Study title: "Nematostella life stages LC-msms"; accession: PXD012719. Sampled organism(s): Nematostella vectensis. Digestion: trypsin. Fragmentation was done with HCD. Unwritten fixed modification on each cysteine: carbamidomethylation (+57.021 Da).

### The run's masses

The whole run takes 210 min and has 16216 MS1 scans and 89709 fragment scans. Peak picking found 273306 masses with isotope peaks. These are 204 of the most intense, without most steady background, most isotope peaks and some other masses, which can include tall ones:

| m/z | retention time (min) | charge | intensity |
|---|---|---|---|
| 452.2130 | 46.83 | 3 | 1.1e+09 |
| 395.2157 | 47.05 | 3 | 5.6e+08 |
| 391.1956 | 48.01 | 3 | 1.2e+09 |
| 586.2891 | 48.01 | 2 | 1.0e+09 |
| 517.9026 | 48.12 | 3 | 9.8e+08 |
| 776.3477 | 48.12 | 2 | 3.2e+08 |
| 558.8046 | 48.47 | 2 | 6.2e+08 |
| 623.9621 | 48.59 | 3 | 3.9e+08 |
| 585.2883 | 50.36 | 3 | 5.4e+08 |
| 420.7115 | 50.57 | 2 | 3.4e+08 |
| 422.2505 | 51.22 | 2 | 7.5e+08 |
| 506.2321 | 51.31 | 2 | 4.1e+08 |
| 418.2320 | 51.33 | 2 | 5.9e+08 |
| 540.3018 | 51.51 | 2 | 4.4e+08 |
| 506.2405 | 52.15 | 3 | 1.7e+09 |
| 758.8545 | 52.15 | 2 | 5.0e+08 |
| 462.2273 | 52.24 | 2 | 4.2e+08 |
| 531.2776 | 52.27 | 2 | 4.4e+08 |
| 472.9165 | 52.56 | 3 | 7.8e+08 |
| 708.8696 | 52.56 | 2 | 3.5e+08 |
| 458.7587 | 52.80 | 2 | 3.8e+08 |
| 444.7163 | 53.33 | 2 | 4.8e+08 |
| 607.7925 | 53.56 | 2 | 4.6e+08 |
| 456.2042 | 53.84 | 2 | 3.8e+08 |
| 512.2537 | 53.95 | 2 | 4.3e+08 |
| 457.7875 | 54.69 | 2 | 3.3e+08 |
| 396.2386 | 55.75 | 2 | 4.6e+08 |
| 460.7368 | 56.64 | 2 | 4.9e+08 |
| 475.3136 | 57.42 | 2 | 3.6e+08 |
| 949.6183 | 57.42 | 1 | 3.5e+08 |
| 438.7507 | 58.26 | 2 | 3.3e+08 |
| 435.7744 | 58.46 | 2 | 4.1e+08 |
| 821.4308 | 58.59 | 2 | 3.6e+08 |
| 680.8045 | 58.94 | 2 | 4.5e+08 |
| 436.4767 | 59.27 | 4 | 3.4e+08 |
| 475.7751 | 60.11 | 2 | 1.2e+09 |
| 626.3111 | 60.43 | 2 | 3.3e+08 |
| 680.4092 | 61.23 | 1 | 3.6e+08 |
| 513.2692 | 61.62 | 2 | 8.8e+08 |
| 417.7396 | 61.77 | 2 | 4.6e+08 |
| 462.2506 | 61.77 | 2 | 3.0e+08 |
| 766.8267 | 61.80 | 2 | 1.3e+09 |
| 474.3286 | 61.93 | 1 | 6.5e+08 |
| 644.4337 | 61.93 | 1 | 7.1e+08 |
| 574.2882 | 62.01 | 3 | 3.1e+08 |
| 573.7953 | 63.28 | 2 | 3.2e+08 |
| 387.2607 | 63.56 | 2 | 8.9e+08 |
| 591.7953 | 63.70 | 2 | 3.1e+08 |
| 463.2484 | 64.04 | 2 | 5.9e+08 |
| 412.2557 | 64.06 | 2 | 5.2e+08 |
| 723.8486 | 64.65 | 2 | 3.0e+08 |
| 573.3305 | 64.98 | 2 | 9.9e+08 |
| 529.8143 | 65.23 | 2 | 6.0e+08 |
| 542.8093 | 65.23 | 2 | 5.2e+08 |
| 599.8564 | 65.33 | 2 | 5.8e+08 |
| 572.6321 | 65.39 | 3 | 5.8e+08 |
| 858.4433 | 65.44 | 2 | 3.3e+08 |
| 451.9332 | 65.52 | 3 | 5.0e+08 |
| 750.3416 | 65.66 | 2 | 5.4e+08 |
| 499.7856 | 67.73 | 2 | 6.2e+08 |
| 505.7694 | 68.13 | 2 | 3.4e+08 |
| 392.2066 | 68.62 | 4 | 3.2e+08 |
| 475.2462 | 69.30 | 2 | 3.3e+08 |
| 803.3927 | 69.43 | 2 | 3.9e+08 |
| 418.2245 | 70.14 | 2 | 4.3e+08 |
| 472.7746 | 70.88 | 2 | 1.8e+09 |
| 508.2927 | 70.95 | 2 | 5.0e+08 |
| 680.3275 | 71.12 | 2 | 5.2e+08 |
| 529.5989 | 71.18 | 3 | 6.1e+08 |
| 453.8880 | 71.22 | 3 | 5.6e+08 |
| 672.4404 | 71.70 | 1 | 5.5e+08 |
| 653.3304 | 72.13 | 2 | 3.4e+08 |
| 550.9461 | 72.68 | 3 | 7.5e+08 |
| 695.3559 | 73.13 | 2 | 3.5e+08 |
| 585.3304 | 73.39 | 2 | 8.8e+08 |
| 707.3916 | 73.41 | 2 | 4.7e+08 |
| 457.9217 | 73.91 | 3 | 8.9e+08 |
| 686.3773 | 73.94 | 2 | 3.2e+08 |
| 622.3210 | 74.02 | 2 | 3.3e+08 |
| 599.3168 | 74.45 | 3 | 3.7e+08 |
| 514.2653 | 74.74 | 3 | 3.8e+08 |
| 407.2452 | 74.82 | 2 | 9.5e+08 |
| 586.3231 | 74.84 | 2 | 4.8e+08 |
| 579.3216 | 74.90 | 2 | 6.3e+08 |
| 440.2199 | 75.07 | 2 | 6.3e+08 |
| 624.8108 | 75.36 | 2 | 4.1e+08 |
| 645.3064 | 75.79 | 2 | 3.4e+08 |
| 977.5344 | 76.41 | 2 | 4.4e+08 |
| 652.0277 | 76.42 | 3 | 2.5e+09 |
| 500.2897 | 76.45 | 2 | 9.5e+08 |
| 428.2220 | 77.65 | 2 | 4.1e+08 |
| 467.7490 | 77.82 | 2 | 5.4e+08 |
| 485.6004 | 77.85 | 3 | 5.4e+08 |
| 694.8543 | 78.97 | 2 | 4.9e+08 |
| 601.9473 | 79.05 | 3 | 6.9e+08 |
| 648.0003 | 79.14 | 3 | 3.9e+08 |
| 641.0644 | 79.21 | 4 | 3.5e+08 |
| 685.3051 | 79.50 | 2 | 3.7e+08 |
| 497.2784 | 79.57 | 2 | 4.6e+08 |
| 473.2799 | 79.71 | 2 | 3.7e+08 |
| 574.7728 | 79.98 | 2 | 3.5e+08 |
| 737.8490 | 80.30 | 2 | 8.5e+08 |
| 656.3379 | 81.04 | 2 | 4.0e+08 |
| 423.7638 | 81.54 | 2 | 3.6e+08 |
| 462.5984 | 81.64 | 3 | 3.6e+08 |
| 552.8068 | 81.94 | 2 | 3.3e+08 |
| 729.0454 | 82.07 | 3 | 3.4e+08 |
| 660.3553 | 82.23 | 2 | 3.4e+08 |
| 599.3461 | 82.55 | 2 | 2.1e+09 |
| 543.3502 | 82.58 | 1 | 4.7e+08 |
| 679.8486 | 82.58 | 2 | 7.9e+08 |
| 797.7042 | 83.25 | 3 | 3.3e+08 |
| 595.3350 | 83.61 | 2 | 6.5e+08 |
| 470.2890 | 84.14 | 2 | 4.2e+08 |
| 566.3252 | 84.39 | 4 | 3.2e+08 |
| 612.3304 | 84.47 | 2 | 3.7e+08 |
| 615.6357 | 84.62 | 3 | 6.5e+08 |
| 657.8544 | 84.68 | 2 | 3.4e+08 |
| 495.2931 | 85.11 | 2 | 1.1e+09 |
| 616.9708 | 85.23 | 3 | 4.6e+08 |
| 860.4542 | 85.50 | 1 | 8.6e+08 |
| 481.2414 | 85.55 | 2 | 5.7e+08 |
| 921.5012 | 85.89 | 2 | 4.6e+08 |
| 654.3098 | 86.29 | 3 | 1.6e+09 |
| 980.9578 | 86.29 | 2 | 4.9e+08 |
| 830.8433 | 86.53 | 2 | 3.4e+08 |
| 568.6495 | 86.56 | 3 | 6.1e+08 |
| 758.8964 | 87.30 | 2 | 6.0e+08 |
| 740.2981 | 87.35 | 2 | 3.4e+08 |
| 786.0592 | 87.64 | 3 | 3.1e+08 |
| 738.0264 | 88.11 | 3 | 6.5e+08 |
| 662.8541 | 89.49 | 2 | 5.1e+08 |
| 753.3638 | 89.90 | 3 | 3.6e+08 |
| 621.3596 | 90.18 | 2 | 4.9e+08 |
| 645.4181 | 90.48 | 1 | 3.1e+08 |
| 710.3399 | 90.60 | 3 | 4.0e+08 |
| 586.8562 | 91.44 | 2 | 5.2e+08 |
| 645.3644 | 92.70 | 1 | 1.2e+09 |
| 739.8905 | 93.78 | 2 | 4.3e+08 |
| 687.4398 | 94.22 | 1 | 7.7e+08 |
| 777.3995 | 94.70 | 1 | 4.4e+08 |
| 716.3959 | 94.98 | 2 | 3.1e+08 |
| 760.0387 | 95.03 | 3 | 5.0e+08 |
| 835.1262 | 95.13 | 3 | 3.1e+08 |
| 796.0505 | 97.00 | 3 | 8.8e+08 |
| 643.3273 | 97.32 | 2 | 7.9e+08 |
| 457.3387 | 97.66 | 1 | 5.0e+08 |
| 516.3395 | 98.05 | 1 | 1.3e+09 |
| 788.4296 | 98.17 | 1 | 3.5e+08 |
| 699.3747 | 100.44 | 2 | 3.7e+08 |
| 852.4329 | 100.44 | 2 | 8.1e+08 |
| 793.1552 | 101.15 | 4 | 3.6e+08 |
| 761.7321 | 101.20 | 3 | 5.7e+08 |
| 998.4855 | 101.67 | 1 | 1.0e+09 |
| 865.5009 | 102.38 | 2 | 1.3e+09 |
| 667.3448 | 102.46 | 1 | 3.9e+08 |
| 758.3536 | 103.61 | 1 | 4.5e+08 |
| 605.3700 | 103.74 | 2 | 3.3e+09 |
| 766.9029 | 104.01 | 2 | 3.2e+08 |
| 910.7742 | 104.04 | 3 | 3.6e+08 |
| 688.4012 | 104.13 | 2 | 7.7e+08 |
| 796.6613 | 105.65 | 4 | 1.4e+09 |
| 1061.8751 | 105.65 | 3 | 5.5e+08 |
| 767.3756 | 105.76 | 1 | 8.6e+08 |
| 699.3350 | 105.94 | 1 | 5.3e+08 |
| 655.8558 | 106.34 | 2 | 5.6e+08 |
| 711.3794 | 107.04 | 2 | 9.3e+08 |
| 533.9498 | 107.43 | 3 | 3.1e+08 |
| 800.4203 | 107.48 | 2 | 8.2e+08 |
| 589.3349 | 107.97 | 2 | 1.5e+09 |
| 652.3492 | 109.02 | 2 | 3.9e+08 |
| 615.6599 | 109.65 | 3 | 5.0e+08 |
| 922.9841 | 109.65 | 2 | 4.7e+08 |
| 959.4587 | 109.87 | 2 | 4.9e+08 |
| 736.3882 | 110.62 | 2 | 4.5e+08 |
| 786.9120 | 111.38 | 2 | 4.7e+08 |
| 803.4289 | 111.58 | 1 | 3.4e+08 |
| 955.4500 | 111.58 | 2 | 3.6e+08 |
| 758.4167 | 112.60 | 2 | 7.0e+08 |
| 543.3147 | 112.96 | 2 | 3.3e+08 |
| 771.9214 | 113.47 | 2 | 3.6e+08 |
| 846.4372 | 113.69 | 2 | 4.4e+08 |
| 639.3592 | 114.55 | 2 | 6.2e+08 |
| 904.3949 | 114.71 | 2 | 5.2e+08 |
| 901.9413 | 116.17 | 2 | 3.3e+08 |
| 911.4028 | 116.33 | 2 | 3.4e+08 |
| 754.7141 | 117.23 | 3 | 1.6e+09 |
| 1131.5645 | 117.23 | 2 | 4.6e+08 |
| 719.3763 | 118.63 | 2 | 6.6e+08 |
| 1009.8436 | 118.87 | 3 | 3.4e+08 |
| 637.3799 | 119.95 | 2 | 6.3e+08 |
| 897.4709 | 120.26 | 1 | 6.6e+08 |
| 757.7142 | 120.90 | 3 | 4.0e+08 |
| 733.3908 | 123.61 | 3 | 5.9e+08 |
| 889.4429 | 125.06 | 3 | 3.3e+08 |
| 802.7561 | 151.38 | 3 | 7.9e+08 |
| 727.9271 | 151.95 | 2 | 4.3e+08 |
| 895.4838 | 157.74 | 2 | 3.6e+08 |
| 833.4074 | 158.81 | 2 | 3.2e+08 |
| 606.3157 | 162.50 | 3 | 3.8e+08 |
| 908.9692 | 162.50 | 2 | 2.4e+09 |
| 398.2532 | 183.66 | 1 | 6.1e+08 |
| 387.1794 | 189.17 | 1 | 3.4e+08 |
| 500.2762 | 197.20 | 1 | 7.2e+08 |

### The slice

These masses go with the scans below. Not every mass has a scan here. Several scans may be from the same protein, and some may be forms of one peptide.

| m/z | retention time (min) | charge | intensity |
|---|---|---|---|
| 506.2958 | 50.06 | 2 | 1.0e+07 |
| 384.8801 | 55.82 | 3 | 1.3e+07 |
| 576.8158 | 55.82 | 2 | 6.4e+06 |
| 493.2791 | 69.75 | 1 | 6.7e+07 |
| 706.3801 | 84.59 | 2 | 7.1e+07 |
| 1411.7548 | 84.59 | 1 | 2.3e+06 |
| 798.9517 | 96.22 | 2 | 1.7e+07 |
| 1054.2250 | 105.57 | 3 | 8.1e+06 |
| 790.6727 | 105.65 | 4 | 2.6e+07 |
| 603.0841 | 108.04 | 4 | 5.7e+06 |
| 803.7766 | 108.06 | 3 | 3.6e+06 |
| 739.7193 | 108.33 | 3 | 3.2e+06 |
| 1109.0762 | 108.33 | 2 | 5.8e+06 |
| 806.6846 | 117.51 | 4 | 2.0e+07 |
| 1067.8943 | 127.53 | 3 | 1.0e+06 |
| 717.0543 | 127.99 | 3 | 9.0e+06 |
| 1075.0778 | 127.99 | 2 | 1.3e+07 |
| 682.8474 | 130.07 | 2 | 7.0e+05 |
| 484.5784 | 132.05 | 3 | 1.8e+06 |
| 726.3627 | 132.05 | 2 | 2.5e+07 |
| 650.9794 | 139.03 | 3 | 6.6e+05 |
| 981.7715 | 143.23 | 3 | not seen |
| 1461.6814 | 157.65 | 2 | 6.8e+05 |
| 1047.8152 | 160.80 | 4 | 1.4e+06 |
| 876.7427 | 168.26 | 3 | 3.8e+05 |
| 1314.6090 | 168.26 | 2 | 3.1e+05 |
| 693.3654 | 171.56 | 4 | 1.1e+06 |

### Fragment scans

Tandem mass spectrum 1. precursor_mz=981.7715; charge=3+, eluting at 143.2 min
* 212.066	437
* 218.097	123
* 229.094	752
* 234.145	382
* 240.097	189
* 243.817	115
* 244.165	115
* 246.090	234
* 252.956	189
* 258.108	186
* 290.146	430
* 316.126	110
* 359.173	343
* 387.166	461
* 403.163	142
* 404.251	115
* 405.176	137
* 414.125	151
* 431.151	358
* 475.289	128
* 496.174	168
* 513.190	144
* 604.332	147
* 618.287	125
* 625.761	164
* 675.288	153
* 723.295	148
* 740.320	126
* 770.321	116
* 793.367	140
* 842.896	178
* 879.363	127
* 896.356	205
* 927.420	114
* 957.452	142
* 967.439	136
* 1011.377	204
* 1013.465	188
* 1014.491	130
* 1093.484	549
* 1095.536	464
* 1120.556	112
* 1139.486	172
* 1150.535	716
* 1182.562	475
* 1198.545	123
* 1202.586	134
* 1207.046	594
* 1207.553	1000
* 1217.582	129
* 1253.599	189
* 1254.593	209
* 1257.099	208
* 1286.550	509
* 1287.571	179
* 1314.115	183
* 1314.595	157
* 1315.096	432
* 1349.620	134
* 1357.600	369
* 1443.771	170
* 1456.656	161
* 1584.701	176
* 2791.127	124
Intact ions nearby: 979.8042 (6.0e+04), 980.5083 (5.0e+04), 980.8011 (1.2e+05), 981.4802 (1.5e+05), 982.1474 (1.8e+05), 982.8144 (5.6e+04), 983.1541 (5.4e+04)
Assignment: NNSDVNLCNDLVQAVFKDLCMSDDR isolated at M+1 (prob. 0.50) / NNSDVN[Deamidated]LCNDLVQAVFKDLCMSDDR (prob. 0.25) / NNSDVNLCNDLVQ[Deamidated]AVFKDLCMSDDR (prob. 0.10)
Source protein: Uncharacterized protein (NEMVEDRAFT_v1g208016, A7S7J3)
Peaks accounted for (top candidate):
b2-NH3: 212.07
b2: 229.09
y2: 290.15
b3: 316.13
y3-H2O: 387.17
y3: 405.18
b4-NH3: 414.13
b4: 431.15
b5-NH3: 513.19
b7-NH3: 740.32
y7: 896.36
b17-H2O²⁺: 957.45
y8: 1011.38
y17²⁺: 1013.47
y18²⁺: 1093.48
y9: 1139.49
y20-NH3²⁺: 1198.55
y20²⁺: 1207.05
y20²⁺ M+1: 1207.55
y10: 1286.55
y22²⁺: 1314.12
y23²⁺: 1357.60
y12: 1456.66
y13: 1584.70

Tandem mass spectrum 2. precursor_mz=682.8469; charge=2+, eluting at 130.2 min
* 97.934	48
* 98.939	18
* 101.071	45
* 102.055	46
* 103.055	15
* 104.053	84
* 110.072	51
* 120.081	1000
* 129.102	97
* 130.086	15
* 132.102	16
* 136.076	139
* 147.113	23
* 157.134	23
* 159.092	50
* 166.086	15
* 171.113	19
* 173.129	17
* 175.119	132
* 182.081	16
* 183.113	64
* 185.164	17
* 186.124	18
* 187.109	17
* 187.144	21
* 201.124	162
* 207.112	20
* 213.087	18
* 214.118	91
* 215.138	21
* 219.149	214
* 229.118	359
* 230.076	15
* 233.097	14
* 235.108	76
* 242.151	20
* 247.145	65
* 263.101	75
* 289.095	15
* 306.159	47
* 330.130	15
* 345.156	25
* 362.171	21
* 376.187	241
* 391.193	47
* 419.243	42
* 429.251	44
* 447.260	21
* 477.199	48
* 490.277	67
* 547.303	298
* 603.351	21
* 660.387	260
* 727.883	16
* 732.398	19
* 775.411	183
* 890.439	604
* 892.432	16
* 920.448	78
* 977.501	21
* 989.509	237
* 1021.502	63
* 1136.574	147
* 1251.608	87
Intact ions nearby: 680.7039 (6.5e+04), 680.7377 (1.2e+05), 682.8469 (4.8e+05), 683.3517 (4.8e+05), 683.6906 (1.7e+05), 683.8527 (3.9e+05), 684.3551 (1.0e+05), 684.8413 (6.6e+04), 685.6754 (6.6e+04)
Assignment: IDFVDDLGAIMR (prob. 0.99)
Source protein: Uncharacterized protein (NEMVEDRAFT_v1g208016, A7S7J3)
Peaks accounted for:
immonium M: 104.05
immonium F: 120.08
int(LG): 171.11
y1: 175.12
a2: 201.12
int(FV-CO): 219.15
b2: 229.12
int(DF-CO): 235.11
int(LGA): 242.15
int(FV): 247.15
int(DF): 263.10
y2: 306.16
int(VDD): 330.13
int(DFV): 362.17
b3: 376.19
y3: 419.24
int(DFVD): 477.20
y4: 490.28
y5: 547.30
y6: 660.39
y7: 775.41
y8: 890.44
y9: 989.51
y10: 1136.57
y11: 1251.61

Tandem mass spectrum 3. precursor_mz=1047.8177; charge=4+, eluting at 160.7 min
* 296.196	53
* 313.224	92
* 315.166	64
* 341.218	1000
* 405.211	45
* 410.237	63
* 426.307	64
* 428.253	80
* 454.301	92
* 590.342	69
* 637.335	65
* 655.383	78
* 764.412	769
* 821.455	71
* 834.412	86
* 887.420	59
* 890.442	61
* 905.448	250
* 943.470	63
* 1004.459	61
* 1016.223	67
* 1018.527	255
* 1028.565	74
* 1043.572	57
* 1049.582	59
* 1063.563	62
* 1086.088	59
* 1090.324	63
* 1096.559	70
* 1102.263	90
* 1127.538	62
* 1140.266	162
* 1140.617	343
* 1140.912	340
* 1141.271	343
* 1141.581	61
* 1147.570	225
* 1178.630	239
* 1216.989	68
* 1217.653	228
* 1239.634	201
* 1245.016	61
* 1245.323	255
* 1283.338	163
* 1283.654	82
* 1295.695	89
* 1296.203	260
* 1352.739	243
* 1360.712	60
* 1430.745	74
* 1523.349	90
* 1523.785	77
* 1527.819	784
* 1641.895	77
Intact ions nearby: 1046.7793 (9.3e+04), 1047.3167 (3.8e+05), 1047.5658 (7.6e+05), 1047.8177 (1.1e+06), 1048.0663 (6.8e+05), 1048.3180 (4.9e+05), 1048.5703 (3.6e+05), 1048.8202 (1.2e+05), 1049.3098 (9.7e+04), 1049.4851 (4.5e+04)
Assignment: LNIISNLDCVNQVIGVHQLSQSLLPAIVELAEDTKWR isolated at M+2 (prob. 0.80)
Source protein: Phosphatase PP2A regulatory subunit A/Splicing factor 3B subunit 1-like HEAT repeat domain-containing protein (NEMVEDRAFT_v1g237453, A7SRI7), if the peptide is right
Peaks accounted for:
a3: 313.22
int(ISN): 315.17
b3: 341.22
a4: 426.31
int(NIIS): 428.25
b4: 454.30
y4: 590.34
b6: 655.38
y13²⁺: 764.41
y6: 834.41
y7-H2O: 887.42
y7: 905.45
y8: 1018.53
y18²⁺: 1028.57
y30³⁺: 1140.27
y20-NH3²⁺: 1140.62
y9: 1147.57
y21²⁺: 1217.65
y23²⁺: 1295.70
y23²⁺ M+1: 1296.20
y12: 1430.75
y13: 1527.82

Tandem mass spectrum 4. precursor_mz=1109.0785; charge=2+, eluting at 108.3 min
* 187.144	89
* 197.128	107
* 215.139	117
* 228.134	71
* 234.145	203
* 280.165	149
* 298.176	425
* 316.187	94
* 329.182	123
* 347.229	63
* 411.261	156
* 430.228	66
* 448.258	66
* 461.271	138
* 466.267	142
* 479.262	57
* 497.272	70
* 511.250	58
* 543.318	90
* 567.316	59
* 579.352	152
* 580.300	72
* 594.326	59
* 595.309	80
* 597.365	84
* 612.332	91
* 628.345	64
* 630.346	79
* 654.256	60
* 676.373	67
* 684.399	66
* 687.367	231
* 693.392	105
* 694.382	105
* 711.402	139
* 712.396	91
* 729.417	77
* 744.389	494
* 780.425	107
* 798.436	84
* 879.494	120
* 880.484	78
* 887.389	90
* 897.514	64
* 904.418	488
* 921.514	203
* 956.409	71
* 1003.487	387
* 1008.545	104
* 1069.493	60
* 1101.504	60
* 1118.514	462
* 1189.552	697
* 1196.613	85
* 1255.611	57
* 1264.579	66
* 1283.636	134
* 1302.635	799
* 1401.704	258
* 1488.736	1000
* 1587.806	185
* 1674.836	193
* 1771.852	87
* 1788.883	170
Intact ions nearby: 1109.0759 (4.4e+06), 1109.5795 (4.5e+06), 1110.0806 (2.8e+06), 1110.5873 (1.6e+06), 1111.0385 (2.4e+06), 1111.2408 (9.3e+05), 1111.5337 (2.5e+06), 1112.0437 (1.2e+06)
Assignment: LTTLNSVSVLADVCGPENISK (prob. 0.99)
Source protein: Phosphatase PP2A regulatory subunit A/Splicing factor 3B subunit 1-like HEAT repeat domain-containing protein (NEMVEDRAFT_v1g237453, A7SRI7)
Peaks accounted for:
a2: 187.14
b2-H2O: 197.13
b2: 215.14
int(LN): 228.13
y2: 234.15
b3-H2O: 298.18
b3: 316.19
int(TLN): 329.18
y3: 347.23
b4-H2O: 411.26
int(TTLN): 430.23
y4: 461.27
b5: 543.32
b6-H2O: 612.33
b6: 630.35
y6: 687.37
b7-H2O: 711.40
b7: 729.42
y7: 744.39
b8-H2O: 798.44
y8-NH3: 887.39
y8: 904.42
y9: 1003.49
y10: 1118.51
y11: 1189.55
y12: 1302.64
y13: 1401.70
y14: 1488.74
y15: 1587.81
y16: 1674.84
y17-NH3: 1771.85
y17: 1788.88

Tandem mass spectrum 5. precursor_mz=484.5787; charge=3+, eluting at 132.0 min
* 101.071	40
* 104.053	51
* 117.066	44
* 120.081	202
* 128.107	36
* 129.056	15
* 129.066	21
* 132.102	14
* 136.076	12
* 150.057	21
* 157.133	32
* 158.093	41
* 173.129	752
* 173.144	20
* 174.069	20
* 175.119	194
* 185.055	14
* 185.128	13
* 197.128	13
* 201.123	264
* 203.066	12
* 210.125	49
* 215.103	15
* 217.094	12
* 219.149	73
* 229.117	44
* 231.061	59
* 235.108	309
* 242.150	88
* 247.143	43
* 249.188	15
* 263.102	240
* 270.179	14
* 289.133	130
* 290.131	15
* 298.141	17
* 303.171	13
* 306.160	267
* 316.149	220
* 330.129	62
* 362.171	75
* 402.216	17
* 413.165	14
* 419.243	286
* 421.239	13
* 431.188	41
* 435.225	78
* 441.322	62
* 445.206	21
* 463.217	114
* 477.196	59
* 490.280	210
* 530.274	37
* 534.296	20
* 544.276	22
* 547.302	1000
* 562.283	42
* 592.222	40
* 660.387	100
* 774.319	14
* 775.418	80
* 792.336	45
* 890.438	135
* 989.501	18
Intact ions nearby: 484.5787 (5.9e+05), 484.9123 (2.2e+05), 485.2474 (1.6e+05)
Relative to scan 2, the neutral mass is about 87.04 Da heavier. The peaks in common include scan 2's y2, y3, y4, y5, y6, y7, y8 and y9. Moved by the same mass: scan 2's b2 to 316.15 (b3 here), b3 to 463.22 (b4 here).
Assignment: SIDFVDDLGAIMR (prob. 0.99)
Source protein: Uncharacterized protein (NEMVEDRAFT_v1g208016, A7S7J3)
Peaks accounted for:
int(GA-CO): 101.07
immonium M: 104.05
immonium F: 120.08
int(GA): 129.07
int(AI-CO): 157.13
y1-NH3: 158.09
a2: 173.13
y1: 175.12
int(AI): 185.13
b2: 201.12
int(DD-CO): 203.07
y3²⁺: 210.13
int(VD): 215.10
int(FV-CO): 219.15
int(ID): 229.12
int(DD): 231.06
int(DF-CO): 235.11
int(LGA): 242.15
int(FV): 247.14
int(DF): 263.10
y2-NH3: 289.13
b3-H2O: 298.14
y2: 306.16
b3: 316.15
int(VDD): 330.13
int(DFV): 362.17
y3-NH3: 402.22
y3: 419.24
a4: 435.23
b4-H2O: 445.21
b4: 463.22
int(DFVD): 477.20
y4: 490.28
y5-NH3: 530.27
b5-H2O: 544.28
y5: 547.30
b5: 562.28
y6: 660.39
b7-H2O: 774.32
y7: 775.42
b7: 792.34
y8: 890.44
y9: 989.50

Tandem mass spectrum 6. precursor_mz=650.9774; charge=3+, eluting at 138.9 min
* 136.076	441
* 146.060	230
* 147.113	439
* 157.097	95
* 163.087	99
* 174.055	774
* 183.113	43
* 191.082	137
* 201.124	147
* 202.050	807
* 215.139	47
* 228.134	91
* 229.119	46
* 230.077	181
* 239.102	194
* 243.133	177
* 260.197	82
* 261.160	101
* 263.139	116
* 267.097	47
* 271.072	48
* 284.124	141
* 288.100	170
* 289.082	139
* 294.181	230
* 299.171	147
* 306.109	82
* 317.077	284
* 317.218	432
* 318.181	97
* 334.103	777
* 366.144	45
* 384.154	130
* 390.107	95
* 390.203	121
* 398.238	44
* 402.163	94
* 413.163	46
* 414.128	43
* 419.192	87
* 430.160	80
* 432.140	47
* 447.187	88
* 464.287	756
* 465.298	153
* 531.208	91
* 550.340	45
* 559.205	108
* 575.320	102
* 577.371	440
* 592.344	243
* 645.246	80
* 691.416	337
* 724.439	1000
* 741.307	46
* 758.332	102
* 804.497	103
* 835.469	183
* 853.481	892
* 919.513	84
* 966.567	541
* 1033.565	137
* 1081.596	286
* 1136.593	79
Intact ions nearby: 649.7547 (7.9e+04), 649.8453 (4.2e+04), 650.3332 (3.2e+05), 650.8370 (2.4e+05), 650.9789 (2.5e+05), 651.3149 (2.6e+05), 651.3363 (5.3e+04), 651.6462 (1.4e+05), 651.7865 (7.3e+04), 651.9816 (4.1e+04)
Assignment: N[Deamidated]NSDVNLCNDLVQAVFK (prob. 0.50) / NN[Deamidated]SDVNLCNDLVQAVFK (prob. 0.45)
Localization is not certain.
Source protein: Uncharacterized protein (NEMVEDRAFT_v1g208016, A7S7J3)
Peaks accounted for (top candidate):
y1: 147.11
b2: 230.08
y2: 294.18
int(VQA): 299.17
int(AVF): 318.18
int(CND): 390.11
int(VQAV): 398.24
b4-H2O: 414.13
b4: 432.14
y4: 464.29
b5: 531.21
y5-NH3: 575.32
y5: 592.34
b6: 645.25
y6: 691.42
b7-NH3: 741.31
b7: 758.33
y7: 804.50
y8: 919.51
y9: 1033.57

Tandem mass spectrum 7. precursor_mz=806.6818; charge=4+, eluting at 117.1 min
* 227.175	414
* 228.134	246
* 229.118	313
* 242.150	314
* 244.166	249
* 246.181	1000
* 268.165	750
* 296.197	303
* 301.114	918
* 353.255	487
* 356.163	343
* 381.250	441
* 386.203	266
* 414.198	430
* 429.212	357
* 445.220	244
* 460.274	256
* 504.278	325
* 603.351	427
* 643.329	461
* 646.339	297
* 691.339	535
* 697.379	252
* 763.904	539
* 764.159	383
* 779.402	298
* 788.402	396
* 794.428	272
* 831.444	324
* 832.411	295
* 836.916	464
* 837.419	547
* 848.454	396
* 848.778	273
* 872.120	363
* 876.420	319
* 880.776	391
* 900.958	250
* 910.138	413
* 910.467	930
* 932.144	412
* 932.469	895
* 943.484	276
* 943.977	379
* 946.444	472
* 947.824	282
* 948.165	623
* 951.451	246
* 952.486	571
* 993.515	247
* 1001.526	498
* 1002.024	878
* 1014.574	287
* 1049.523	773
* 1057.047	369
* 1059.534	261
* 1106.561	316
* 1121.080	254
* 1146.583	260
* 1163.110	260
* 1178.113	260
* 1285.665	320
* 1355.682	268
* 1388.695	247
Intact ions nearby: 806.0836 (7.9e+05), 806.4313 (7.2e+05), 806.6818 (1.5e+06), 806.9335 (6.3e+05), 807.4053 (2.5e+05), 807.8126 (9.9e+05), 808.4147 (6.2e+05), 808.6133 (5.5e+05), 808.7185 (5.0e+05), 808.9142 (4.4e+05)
Assignment: IGPLLDASTIQAQIKPCLDKLNADADVDVK isolated at M+2 (prob. 0.85) / IGPLLDASTIQ[Deamidated]AQIKPCLDKLNADADVDVK isolated at M+1 (prob. 0.05)
Either deamidation, or the instrument picked a heavier isotope.
Source protein: Phosphatase PP2A regulatory subunit A/Splicing factor 3B subunit 1-like HEAT repeat domain-containing protein (NEMVEDRAFT_v1g237453, A7SRI7)
Peaks accounted for (top candidate):
y2: 246.18
b3: 268.17
int(NAD): 301.11
a4: 353.26
b4: 381.25
int(LNAD): 414.20
y4: 460.27
y12-NH3²⁺: 643.33
y6: 646.34
y14²⁺: 788.40
y8: 832.41
y15²⁺: 836.92
y15²⁺ M+1: 837.42
y16²⁺: 900.96
y25³⁺: 910.14
y25³⁺ M+1: 910.47
y9: 946.44
y26³⁺: 947.82
y26³⁺ M+1: 948.17
y19²⁺: 1057.05
y10: 1059.53
y20²⁺: 1121.08
y25-H2O²⁺: 1355.68

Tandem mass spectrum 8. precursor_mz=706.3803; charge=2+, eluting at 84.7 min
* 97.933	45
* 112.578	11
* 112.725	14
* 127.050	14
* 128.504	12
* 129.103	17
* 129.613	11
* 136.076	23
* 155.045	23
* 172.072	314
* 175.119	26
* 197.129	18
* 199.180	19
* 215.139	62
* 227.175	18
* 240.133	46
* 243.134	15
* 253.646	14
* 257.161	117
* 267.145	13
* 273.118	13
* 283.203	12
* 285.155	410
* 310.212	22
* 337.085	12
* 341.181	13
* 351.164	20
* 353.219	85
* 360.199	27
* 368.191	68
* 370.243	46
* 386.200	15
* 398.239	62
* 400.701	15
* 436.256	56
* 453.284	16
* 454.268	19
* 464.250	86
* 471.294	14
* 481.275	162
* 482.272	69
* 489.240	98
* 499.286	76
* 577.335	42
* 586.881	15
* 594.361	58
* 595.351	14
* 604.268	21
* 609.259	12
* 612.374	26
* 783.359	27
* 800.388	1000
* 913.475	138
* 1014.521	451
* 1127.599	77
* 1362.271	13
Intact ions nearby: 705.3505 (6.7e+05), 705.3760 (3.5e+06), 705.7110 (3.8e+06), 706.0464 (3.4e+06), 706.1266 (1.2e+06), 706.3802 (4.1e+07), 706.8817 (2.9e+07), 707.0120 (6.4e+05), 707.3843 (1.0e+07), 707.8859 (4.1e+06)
Assignment: GNLITIPVDENAR (prob. 0.99)
Source protein: Uncharacterized protein (NEMVEDRAFT_v1g208016, A7S7J3)
Peaks accounted for:
b2-NH3: 155.05
b2: 172.07
y1: 175.12
int(PV): 197.13
int(LI-CO): 199.18
int(IT): 215.14
int(LI): 227.18
a3: 257.16
b3-H2O: 267.15
b3: 285.16
int(IPV): 310.21
y3: 360.20
a4: 370.24
b4: 398.24
y7²⁺: 400.70
a5: 471.29
b5-H2O: 481.28
y4: 489.24
b5: 499.29
b6-H2O: 594.36
b6-NH3: 595.35
y5: 604.27
b6: 612.37
y7-NH3: 783.36
y7: 800.39
y8: 913.48
y9: 1014.52
y10: 1127.60

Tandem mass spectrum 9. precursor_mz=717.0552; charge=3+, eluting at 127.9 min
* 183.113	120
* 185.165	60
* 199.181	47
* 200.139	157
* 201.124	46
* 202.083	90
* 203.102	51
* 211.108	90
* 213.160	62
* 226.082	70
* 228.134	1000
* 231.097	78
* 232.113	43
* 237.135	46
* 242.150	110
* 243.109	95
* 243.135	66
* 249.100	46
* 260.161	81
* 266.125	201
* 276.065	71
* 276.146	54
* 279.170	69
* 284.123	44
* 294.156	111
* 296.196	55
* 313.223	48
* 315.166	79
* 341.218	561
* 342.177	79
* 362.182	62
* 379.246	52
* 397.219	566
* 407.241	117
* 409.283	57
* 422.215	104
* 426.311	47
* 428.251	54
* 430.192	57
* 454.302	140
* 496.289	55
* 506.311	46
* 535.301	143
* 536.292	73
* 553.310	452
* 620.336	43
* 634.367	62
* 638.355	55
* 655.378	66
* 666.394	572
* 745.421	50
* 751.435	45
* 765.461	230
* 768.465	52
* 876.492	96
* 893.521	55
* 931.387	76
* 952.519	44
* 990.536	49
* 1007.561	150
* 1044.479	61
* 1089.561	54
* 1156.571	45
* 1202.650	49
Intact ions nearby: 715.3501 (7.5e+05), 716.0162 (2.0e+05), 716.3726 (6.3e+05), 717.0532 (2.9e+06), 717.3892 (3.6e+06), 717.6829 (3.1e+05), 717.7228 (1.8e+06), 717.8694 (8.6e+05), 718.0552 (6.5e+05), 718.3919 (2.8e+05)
Assignment: LNIISNLDCVNQVIGVHQL (prob. 0.99)
Source protein: Phosphatase PP2A regulatory subunit A/Splicing factor 3B subunit 1-like HEAT repeat domain-containing protein (NEMVEDRAFT_v1g237453, A7SRI7)
Peaks accounted for:
int(IS-H2O): 183.11
int(VI-CO): 185.17
a2: 200.14
int(IS): 201.12
int(SN): 202.08
b2-NH3: 211.11
int(VI): 213.16
b2: 228.13
int(VH): 237.14
y2-H2O: 242.15
int(NQ): 243.11
y2-NH3: 243.14
y2: 260.16
int(HQ): 266.13
int(DC): 276.07
int(GVH): 294.16
a3: 313.22
int(ISN): 315.17
b3: 341.22
int(VNQ): 342.18
y3: 397.22
int(IGVH): 407.24
int(GVHQ): 422.22
a4: 426.31
int(NIIS): 428.25
int(SNLD): 430.19
b4: 454.30
y4: 496.29
y5: 553.31
b6-NH3: 638.36
b6: 655.38
y6: 666.39
b7-NH3: 751.44
y7: 765.46
b7: 768.47
y8-NH3: 876.49
y8: 893.52
y9-NH3: 990.54
y9: 1007.56

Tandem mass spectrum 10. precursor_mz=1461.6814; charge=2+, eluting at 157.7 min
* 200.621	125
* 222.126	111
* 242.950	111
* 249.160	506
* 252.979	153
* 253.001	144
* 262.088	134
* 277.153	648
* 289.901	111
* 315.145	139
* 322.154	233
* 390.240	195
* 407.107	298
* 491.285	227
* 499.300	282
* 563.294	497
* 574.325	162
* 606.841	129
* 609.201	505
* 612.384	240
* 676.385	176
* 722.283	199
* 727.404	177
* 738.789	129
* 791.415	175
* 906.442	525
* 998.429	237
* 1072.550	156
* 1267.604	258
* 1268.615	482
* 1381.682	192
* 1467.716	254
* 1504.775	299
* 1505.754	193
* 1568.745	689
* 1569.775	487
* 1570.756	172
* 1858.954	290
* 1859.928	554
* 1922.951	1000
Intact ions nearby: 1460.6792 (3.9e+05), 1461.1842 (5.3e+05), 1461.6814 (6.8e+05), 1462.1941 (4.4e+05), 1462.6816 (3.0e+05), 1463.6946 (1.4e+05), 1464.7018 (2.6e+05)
Assignment: YIITTCMDPWATSIDFVDDLGAIM[Oxidation]R isolated at M+2 (prob. 0.99)
Source protein: Uncharacterized protein (NEMVEDRAFT_v1g208016, A7S7J3)
Peaks accounted for:
a2: 249.16
int(TC): 262.09
b2: 277.15
y2: 322.15
b3: 390.24
int(CMD): 407.11
b4: 491.29
y5-CH4SO: 499.30
y5: 563.29
b5-H2O: 574.33
y6-CH4SO: 612.38
y6: 676.39
y7: 791.42
y8: 906.44
b8: 998.43
y11: 1267.60
y11 M+1: 1268.62
y13: 1467.72
y14: 1568.75
y17: 1922.95

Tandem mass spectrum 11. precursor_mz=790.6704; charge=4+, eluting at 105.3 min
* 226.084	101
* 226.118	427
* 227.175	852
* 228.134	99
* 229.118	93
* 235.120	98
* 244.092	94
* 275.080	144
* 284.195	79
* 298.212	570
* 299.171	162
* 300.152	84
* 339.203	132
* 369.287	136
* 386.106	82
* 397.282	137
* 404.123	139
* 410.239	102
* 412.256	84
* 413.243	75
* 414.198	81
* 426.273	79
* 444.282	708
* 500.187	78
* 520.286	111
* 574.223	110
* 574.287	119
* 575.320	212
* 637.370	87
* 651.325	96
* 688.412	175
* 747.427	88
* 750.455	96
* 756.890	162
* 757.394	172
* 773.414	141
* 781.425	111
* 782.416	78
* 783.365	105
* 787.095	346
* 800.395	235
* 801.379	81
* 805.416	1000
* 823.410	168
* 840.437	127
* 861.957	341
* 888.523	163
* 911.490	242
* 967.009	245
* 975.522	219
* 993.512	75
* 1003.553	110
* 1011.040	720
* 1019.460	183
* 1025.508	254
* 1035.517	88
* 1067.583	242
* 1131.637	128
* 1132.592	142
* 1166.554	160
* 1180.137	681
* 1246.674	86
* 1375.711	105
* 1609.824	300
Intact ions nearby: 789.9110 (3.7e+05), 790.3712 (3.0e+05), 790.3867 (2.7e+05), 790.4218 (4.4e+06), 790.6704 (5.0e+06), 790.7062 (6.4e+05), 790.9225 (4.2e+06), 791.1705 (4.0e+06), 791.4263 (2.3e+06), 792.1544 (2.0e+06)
Assignment: LLAVENCPQIAQVLPHEDKDSILMPTVK isolated at M+1 (prob. 0.99)
Source protein: Phosphatase PP2A regulatory subunit A/Splicing factor 3B subunit 1-like HEAT repeat domain-containing protein (NEMVEDRAFT_v1g237453, A7SRI7)
Peaks accounted for:
int(EN-H2O): 226.08
int(PQ): 226.12
b2: 227.18
int(QV): 228.13
int(VE): 229.12
int(PH): 235.12
int(EN): 244.09
int(NC): 275.08
int(LAV): 284.20
b3: 298.21
int(AQV): 299.17
int(PQI): 339.20
a4: 369.29
b4: 397.28
int(ENC): 404.12
int(PQIA): 410.24
int(IAQV): 412.26
int(LAVE): 413.24
int(AVEN): 414.20
y4-H2O: 426.27
y4: 444.28
y5: 575.32
int(PQIAQV): 637.37
y6: 688.41
y13²⁺: 756.89
y13²⁺ M+1: 757.39
b7-NH3: 783.37
y21³⁺: 787.10
b7: 800.40
y14²⁺: 805.42
y22³⁺: 840.44
y15²⁺: 861.96
y8: 888.52
y16²⁺: 911.49
y17-NH3²⁺: 967.01
y17²⁺: 975.52
y9: 1003.55
y18²⁺: 1011.04
b9: 1025.51
y19²⁺: 1067.58
y10: 1131.64
y21²⁺: 1180.14
y11: 1246.67
y12: 1375.71
y14: 1609.82

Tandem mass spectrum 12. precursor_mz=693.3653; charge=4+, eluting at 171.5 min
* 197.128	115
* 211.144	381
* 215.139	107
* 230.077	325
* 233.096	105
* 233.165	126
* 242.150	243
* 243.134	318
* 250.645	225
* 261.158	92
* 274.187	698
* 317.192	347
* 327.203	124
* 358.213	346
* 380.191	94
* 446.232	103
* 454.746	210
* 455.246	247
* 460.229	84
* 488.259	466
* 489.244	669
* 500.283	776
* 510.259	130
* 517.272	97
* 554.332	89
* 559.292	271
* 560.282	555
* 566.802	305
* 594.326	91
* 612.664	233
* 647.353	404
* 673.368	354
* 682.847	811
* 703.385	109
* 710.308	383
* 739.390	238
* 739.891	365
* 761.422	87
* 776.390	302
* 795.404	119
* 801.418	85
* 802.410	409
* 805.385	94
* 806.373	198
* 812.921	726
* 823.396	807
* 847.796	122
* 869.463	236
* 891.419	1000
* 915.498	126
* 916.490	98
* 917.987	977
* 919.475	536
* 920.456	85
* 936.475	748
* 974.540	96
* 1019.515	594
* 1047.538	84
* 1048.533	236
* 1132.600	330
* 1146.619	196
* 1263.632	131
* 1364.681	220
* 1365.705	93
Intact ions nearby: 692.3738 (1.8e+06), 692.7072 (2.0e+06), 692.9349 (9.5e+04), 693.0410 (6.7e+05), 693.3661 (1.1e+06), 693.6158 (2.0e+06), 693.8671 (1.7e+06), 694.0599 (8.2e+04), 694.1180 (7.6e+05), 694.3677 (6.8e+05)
Assignment: DNTIEHLLPLFLTMLKDEFPEVR (prob. 0.99)
Source protein: Phosphatase PP2A regulatory subunit A/Splicing factor 3B subunit 1-like HEAT repeat domain-containing protein (NEMVEDRAFT_v1g237453, A7SRI7)
Peaks accounted for:
int(TI-H2O): 197.13
int(LP): 211.14
int(TI): 215.14
b2: 230.08
int(TM): 233.10
int(LF-CO): 233.17
int(IE): 243.13
y4²⁺: 250.65
int(LF): 261.16
y2: 274.19
int(PLF): 358.21
y6-NH3²⁺: 380.19
b8-NH3²⁺: 460.23
y4: 500.28
y8²⁺: 510.26
b9²⁺: 517.27
y9²⁺: 566.80
y5: 647.35
y11²⁺: 682.85
int(PLFLTM): 703.39
b6: 710.31
y12²⁺: 739.39
y12²⁺ M+1: 739.89
y6: 776.39
b7-H2O: 805.39
b7-NH3: 806.37
y13²⁺: 812.92
b7: 823.40
y21³⁺: 847.80
y14²⁺: 869.46
y7: 891.42
y15²⁺: 917.99
b8: 936.48
y16²⁺: 974.54
y8: 1019.52
y9: 1132.60
b10: 1146.62
y10: 1263.63
y11: 1364.68

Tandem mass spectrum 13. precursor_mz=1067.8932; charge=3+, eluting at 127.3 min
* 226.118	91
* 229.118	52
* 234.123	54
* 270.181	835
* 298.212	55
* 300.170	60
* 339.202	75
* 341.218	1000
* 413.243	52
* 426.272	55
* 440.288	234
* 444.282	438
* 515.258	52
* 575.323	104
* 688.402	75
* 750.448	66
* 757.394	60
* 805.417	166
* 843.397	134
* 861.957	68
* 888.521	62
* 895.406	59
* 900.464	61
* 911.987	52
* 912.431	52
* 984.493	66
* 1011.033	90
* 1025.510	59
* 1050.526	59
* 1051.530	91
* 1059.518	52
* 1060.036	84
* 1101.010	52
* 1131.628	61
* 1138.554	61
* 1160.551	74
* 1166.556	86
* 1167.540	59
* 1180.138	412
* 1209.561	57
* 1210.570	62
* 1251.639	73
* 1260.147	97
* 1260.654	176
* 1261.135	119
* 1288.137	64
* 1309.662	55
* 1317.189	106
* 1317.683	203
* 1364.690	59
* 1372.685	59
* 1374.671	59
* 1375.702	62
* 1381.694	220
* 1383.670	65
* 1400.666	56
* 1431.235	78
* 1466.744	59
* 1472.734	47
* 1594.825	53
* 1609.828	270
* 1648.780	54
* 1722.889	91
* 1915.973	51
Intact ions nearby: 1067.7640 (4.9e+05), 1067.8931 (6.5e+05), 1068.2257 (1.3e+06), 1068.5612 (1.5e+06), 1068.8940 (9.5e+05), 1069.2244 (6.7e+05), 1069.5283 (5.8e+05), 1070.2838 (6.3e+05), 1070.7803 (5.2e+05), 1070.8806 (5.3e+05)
Assignment: [Carbamyl]-LLAVENCPQIAQVLPHEDKDSILMPTVK (prob. 0.85)
Source protein: Phosphatase PP2A regulatory subunit A/Splicing factor 3B subunit 1-like HEAT repeat domain-containing protein (NEMVEDRAFT_v1g237453, A7SRI7)
Peaks accounted for:
int(PQ): 226.12
int(VE): 229.12
b2: 270.18
int(PQI): 339.20
b3: 341.22
y4-H2O: 426.27
b4: 440.29
y4: 444.28
y5: 575.32
y6: 688.40
y14²⁺: 805.42
b7: 843.40
y15²⁺: 861.96
y8: 888.52
y18²⁺: 1011.03
y10: 1131.63
y21²⁺: 1180.14
y22-NH3²⁺: 1251.64
y22²⁺: 1260.15
y22²⁺ M+1: 1260.65
y23²⁺: 1317.19
y23²⁺ M+1: 1317.68
y24-H2O²⁺: 1372.69
y12: 1375.70
y24²⁺: 1381.69
y25²⁺: 1431.24
y26²⁺: 1466.74
y14: 1609.83
y15: 1722.89

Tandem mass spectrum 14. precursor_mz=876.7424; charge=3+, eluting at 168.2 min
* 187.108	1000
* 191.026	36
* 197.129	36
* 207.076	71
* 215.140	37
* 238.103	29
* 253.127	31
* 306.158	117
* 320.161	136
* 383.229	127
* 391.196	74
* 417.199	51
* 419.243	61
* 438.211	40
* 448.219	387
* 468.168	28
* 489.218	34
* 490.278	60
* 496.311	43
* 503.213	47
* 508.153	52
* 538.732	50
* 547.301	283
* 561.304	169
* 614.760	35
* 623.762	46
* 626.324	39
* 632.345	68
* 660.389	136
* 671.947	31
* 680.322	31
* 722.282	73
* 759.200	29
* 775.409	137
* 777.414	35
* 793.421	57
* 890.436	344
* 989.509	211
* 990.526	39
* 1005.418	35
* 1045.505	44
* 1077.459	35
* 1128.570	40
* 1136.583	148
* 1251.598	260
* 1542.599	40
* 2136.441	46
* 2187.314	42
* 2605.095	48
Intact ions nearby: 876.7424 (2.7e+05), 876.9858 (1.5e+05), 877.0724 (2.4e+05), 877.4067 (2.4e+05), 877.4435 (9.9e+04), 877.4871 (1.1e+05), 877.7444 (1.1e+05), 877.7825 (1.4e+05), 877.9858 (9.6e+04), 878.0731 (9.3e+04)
Relative to scan 5, the neutral mass is about 1176.49 Da heavier. The peaks in common include that scan's y2, y3, y4, y5, y6, y7, y8 and y9.
Assignment: ITTCMDPWATSIDFVDDLGAIMR (prob. 0.99)
Source protein: Uncharacterized protein (NEMVEDRAFT_v1g208016, A7S7J3)
Peaks accounted for:
b2-H2O: 197.13
b2: 215.14
y2: 306.16
int(TSID): 417.20
y3: 419.24
y4: 490.28
int(TCMD): 508.15
y5: 547.30
y6: 660.39
b6: 722.28
y7: 775.41
y8: 890.44
y9: 989.51
b8: 1005.42
y10: 1136.58
y11: 1251.60

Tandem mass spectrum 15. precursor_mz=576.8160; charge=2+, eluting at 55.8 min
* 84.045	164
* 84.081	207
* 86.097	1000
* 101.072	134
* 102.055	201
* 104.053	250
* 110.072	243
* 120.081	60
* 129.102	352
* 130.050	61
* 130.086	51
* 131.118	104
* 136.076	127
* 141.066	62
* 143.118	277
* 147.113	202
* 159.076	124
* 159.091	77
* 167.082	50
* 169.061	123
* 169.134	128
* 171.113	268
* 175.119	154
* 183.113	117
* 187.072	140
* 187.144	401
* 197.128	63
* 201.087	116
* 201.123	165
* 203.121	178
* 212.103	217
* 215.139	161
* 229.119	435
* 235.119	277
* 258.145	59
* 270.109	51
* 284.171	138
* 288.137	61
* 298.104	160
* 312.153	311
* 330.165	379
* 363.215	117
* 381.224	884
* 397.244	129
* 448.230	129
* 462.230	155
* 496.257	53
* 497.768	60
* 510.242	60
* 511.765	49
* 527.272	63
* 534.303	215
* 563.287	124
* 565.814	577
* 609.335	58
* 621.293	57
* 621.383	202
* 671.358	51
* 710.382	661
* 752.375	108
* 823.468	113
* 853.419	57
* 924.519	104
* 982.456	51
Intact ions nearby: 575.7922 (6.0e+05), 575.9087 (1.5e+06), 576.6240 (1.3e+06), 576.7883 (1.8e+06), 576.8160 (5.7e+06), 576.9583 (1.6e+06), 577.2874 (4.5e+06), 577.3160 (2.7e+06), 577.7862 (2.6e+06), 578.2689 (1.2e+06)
Assignment: LDTITIDPHK (prob. 0.99)
Source protein: Uncharacterized protein (NEMVEDRAFT_v1g208016, A7S7J3)
Peaks accounted for:
immonium K-NH3: 84.08
immonium L/I: 86.10
immonium H: 110.07
y1-H2O: 129.10
y1-NH3: 130.09
y1: 147.11
int(TI-CO): 187.14
int(TI-H2O): 197.13
a2: 201.12
int(TI): 215.14
b2: 229.12
int(PH): 235.12
y2: 284.17
b3-H2O: 312.15
b3: 330.17
y3-H2O: 363.22
y3: 381.22
y4: 496.26
y9-NH3²⁺: 511.77
y5: 609.34
y6: 710.38
y7: 823.47
y8: 924.52

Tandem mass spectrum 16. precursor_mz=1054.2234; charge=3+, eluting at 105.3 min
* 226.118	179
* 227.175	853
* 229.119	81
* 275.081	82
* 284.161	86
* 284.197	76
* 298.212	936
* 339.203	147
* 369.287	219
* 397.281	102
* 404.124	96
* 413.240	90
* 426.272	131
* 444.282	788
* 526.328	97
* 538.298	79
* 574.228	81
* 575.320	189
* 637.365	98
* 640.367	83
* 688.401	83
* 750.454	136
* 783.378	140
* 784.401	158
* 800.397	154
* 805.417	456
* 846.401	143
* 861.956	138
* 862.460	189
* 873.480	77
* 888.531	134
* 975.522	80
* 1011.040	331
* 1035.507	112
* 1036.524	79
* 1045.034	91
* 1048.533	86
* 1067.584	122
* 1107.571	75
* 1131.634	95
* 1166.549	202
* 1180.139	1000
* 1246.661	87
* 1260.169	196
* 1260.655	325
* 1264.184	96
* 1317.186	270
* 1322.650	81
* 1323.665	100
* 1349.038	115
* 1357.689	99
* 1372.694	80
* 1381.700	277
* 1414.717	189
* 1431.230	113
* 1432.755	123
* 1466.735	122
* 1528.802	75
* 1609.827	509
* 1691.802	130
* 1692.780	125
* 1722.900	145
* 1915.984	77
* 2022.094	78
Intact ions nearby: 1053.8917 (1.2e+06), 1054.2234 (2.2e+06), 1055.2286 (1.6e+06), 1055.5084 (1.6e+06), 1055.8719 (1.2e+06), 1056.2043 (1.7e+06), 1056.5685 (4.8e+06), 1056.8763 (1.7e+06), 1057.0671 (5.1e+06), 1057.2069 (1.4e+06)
Assignment: LLAVENCPQIAQVLPHEDKDSILMPTVK isolated at M+2 (prob. 0.99)
Source protein: Phosphatase PP2A regulatory subunit A/Splicing factor 3B subunit 1-like HEAT repeat domain-containing protein (NEMVEDRAFT_v1g237453, A7SRI7)
Peaks accounted for:
int(PQ): 226.12
b2: 227.18
int(VE): 229.12
int(NC): 275.08
int(LAV): 284.20
b3: 298.21
int(PQI): 339.20
a4: 369.29
b4: 397.28
int(ENC): 404.12
int(LAVE): 413.24
y4-H2O: 426.27
y4: 444.28
b5: 526.33
int(PQIAQ): 538.30
y5: 575.32
int(PQIAQV): 637.37
b6: 640.37
y6: 688.40
b7-NH3: 783.38
b7: 800.40
y14²⁺: 805.42
y15²⁺: 861.96
y15²⁺ M+1: 862.46
y8: 888.53
y17²⁺: 975.52
y18²⁺: 1011.04
y19²⁺: 1067.58
y10: 1131.63
y21²⁺: 1180.14
y11: 1246.66
y22²⁺: 1260.17
y23²⁺: 1317.19
y12-H2O: 1357.69
y24-H2O²⁺: 1372.69
y24²⁺: 1381.70
y25²⁺: 1431.23
y26²⁺: 1466.74
y14: 1609.83
y15: 1722.90

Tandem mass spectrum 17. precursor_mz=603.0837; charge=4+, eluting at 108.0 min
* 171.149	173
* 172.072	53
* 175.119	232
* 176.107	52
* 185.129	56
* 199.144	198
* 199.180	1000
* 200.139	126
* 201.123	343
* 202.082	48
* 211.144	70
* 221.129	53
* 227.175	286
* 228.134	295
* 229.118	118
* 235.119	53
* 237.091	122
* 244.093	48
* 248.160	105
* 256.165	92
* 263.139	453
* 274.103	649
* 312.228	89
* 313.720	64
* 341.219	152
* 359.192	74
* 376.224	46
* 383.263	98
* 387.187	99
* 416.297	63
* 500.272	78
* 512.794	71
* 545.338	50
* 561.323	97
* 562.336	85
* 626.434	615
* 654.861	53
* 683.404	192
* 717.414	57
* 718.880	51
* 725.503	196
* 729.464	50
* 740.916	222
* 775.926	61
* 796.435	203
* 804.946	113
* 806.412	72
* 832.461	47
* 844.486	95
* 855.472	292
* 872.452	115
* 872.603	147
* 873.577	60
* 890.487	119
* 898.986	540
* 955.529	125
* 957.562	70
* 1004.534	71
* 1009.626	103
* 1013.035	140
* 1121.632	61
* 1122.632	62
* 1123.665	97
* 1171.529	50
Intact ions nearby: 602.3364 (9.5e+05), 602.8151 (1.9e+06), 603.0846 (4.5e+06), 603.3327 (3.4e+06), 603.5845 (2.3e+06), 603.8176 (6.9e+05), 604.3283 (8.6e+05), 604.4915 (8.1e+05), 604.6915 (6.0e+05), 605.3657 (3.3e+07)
Assignment: LISADLSTQDLENHFVPLLKR (prob. 0.99)
Source protein: Phosphatase PP2A regulatory subunit A/Splicing factor 3B subunit 1-like HEAT repeat domain-containing protein (NEMVEDRAFT_v1g237453, A7SRI7)
Peaks accounted for:
y1: 175.12
a2: 199.18
y3-NH3²⁺: 200.14
int(IS): 201.12
int(PL): 211.14
b2: 227.18
int(DL): 229.12
int(QD): 244.09
int(SAD): 274.10
y5²⁺: 313.72
int(ISAD): 387.19
y3: 416.30
b5: 500.27
y9²⁺: 562.34
y5: 626.43
y11²⁺: 683.40
y6: 725.50
y12²⁺: 740.92
y13-NH3²⁺: 796.44
y13²⁺: 804.95
y14²⁺: 855.47
y15²⁺: 898.99
y16²⁺: 955.53
y17-NH3²⁺: 1004.53
y8: 1009.63
y17²⁺: 1013.04
y9: 1123.67

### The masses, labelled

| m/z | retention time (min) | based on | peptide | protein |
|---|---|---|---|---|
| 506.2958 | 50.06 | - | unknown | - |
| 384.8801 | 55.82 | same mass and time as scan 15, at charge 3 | LDTITIDPHK | Uncharacterized protein (A7S7J3) |
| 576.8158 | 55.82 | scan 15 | LDTITIDPHK | Uncharacterized protein (A7S7J3) |
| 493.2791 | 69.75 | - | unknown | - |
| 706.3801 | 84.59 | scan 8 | GNLITIPVDENAR | Uncharacterized protein (A7S7J3) |
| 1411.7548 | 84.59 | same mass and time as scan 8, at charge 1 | GNLITIPVDENAR | Uncharacterized protein (A7S7J3) |
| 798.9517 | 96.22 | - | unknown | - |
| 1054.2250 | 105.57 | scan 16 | LLAVENCPQIAQVLPHEDKDSILMPTVK isolated at M+2 | Phosphatase PP2A regulatory subunit A/Splicing factor 3B subunit 1-like HEAT repeat domain-containing protein (A7SRI7) |
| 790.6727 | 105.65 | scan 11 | LLAVENCPQIAQVLPHEDKDSILMPTVK isolated at M+1 | Phosphatase PP2A regulatory subunit A/Splicing factor 3B subunit 1-like HEAT repeat domain-containing protein (A7SRI7) |
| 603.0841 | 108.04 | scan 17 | LISADLSTQDLENHFVPLLKR | Phosphatase PP2A regulatory subunit A/Splicing factor 3B subunit 1-like HEAT repeat domain-containing protein (A7SRI7) |
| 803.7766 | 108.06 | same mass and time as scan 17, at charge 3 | LISADLSTQDLENHFVPLLKR | Phosphatase PP2A regulatory subunit A/Splicing factor 3B subunit 1-like HEAT repeat domain-containing protein (A7SRI7) |
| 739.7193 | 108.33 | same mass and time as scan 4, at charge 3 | LTTLNSVSVLADVCGPENISK | Phosphatase PP2A regulatory subunit A/Splicing factor 3B subunit 1-like HEAT repeat domain-containing protein (A7SRI7) |
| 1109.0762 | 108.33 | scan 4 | LTTLNSVSVLADVCGPENISK | Phosphatase PP2A regulatory subunit A/Splicing factor 3B subunit 1-like HEAT repeat domain-containing protein (A7SRI7) |
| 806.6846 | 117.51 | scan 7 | IGPLLDASTIQAQIKPCLDKLNADADVDVK isolated at M+2 | Phosphatase PP2A regulatory subunit A/Splicing factor 3B subunit 1-like HEAT repeat domain-containing protein (A7SRI7) |
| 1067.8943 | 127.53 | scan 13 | [Carbamyl]-LLAVENCPQIAQVLPHEDKDSILMPTVK | Phosphatase PP2A regulatory subunit A/Splicing factor 3B subunit 1-like HEAT repeat domain-containing protein (A7SRI7) |
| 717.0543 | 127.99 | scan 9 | LNIISNLDCVNQVIGVHQL | Phosphatase PP2A regulatory subunit A/Splicing factor 3B subunit 1-like HEAT repeat domain-containing protein (A7SRI7) |
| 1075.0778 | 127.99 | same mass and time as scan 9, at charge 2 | LNIISNLDCVNQVIGVHQL | Phosphatase PP2A regulatory subunit A/Splicing factor 3B subunit 1-like HEAT repeat domain-containing protein (A7SRI7) |
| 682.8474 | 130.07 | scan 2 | IDFVDDLGAIMR | Uncharacterized protein (A7S7J3) |
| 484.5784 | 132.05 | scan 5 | SIDFVDDLGAIMR | Uncharacterized protein (A7S7J3) |
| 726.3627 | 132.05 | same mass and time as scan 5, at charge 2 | SIDFVDDLGAIMR | Uncharacterized protein (A7S7J3) |
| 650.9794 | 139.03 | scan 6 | N[Deamidated]NSDVNLCNDLVQAVFK (site uncertain) | Uncharacterized protein (A7S7J3) |
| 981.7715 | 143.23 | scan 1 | NNSDVNLCNDLVQAVFKDLCMSDDR isolated at M+1 (modification uncertain) | Uncharacterized protein (A7S7J3) |
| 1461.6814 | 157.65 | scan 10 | YIITTCMDPWATSIDFVDDLGAIM[Oxidation]R isolated at M+2 | Uncharacterized protein (A7S7J3) |
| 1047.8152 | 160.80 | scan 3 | LNIISNLDCVNQVIGVHQLSQSLLPAIVELAEDTKWR isolated at M+2 (uncertain) | Phosphatase PP2A regulatory subunit A/Splicing factor 3B subunit 1-like HEAT repeat domain-containing protein (A7SRI7), if the peptide is right |
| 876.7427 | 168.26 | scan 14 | ITTCMDPWATSIDFVDDLGAIMR | Uncharacterized protein (A7S7J3) |
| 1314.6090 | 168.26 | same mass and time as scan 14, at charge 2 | ITTCMDPWATSIDFVDDLGAIMR | Uncharacterized protein (A7S7J3) |
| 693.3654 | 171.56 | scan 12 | DNTIEHLLPLFLTMLKDEFPEVR | Phosphatase PP2A regulatory subunit A/Splicing factor 3B subunit 1-like HEAT repeat domain-containing protein (A7SRI7) |

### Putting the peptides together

- Scans 1, 2, 5, 6, 8, 10, 14 and 15: 8 peptides of Uncharacterized protein (NEMVEDRAFT_v1g208016, A7S7J3). These scans cover residues 304-316, 424-433, 590-614 and 657-681 of its 696 residues.
- Scans 4, 7, 9, 11, 12, 13, 16 and 17: 6 peptides of Phosphatase PP2A regulatory subunit A/Splicing factor 3B subunit 1-like HEAT repeat domain-containing protein (NEMVEDRAFT_v1g237453, A7SRI7). These scans cover residues 114-134, 222-249, 359-400, 499-519 and 547-576 of its 586 residues. Scan 3 may belong here too.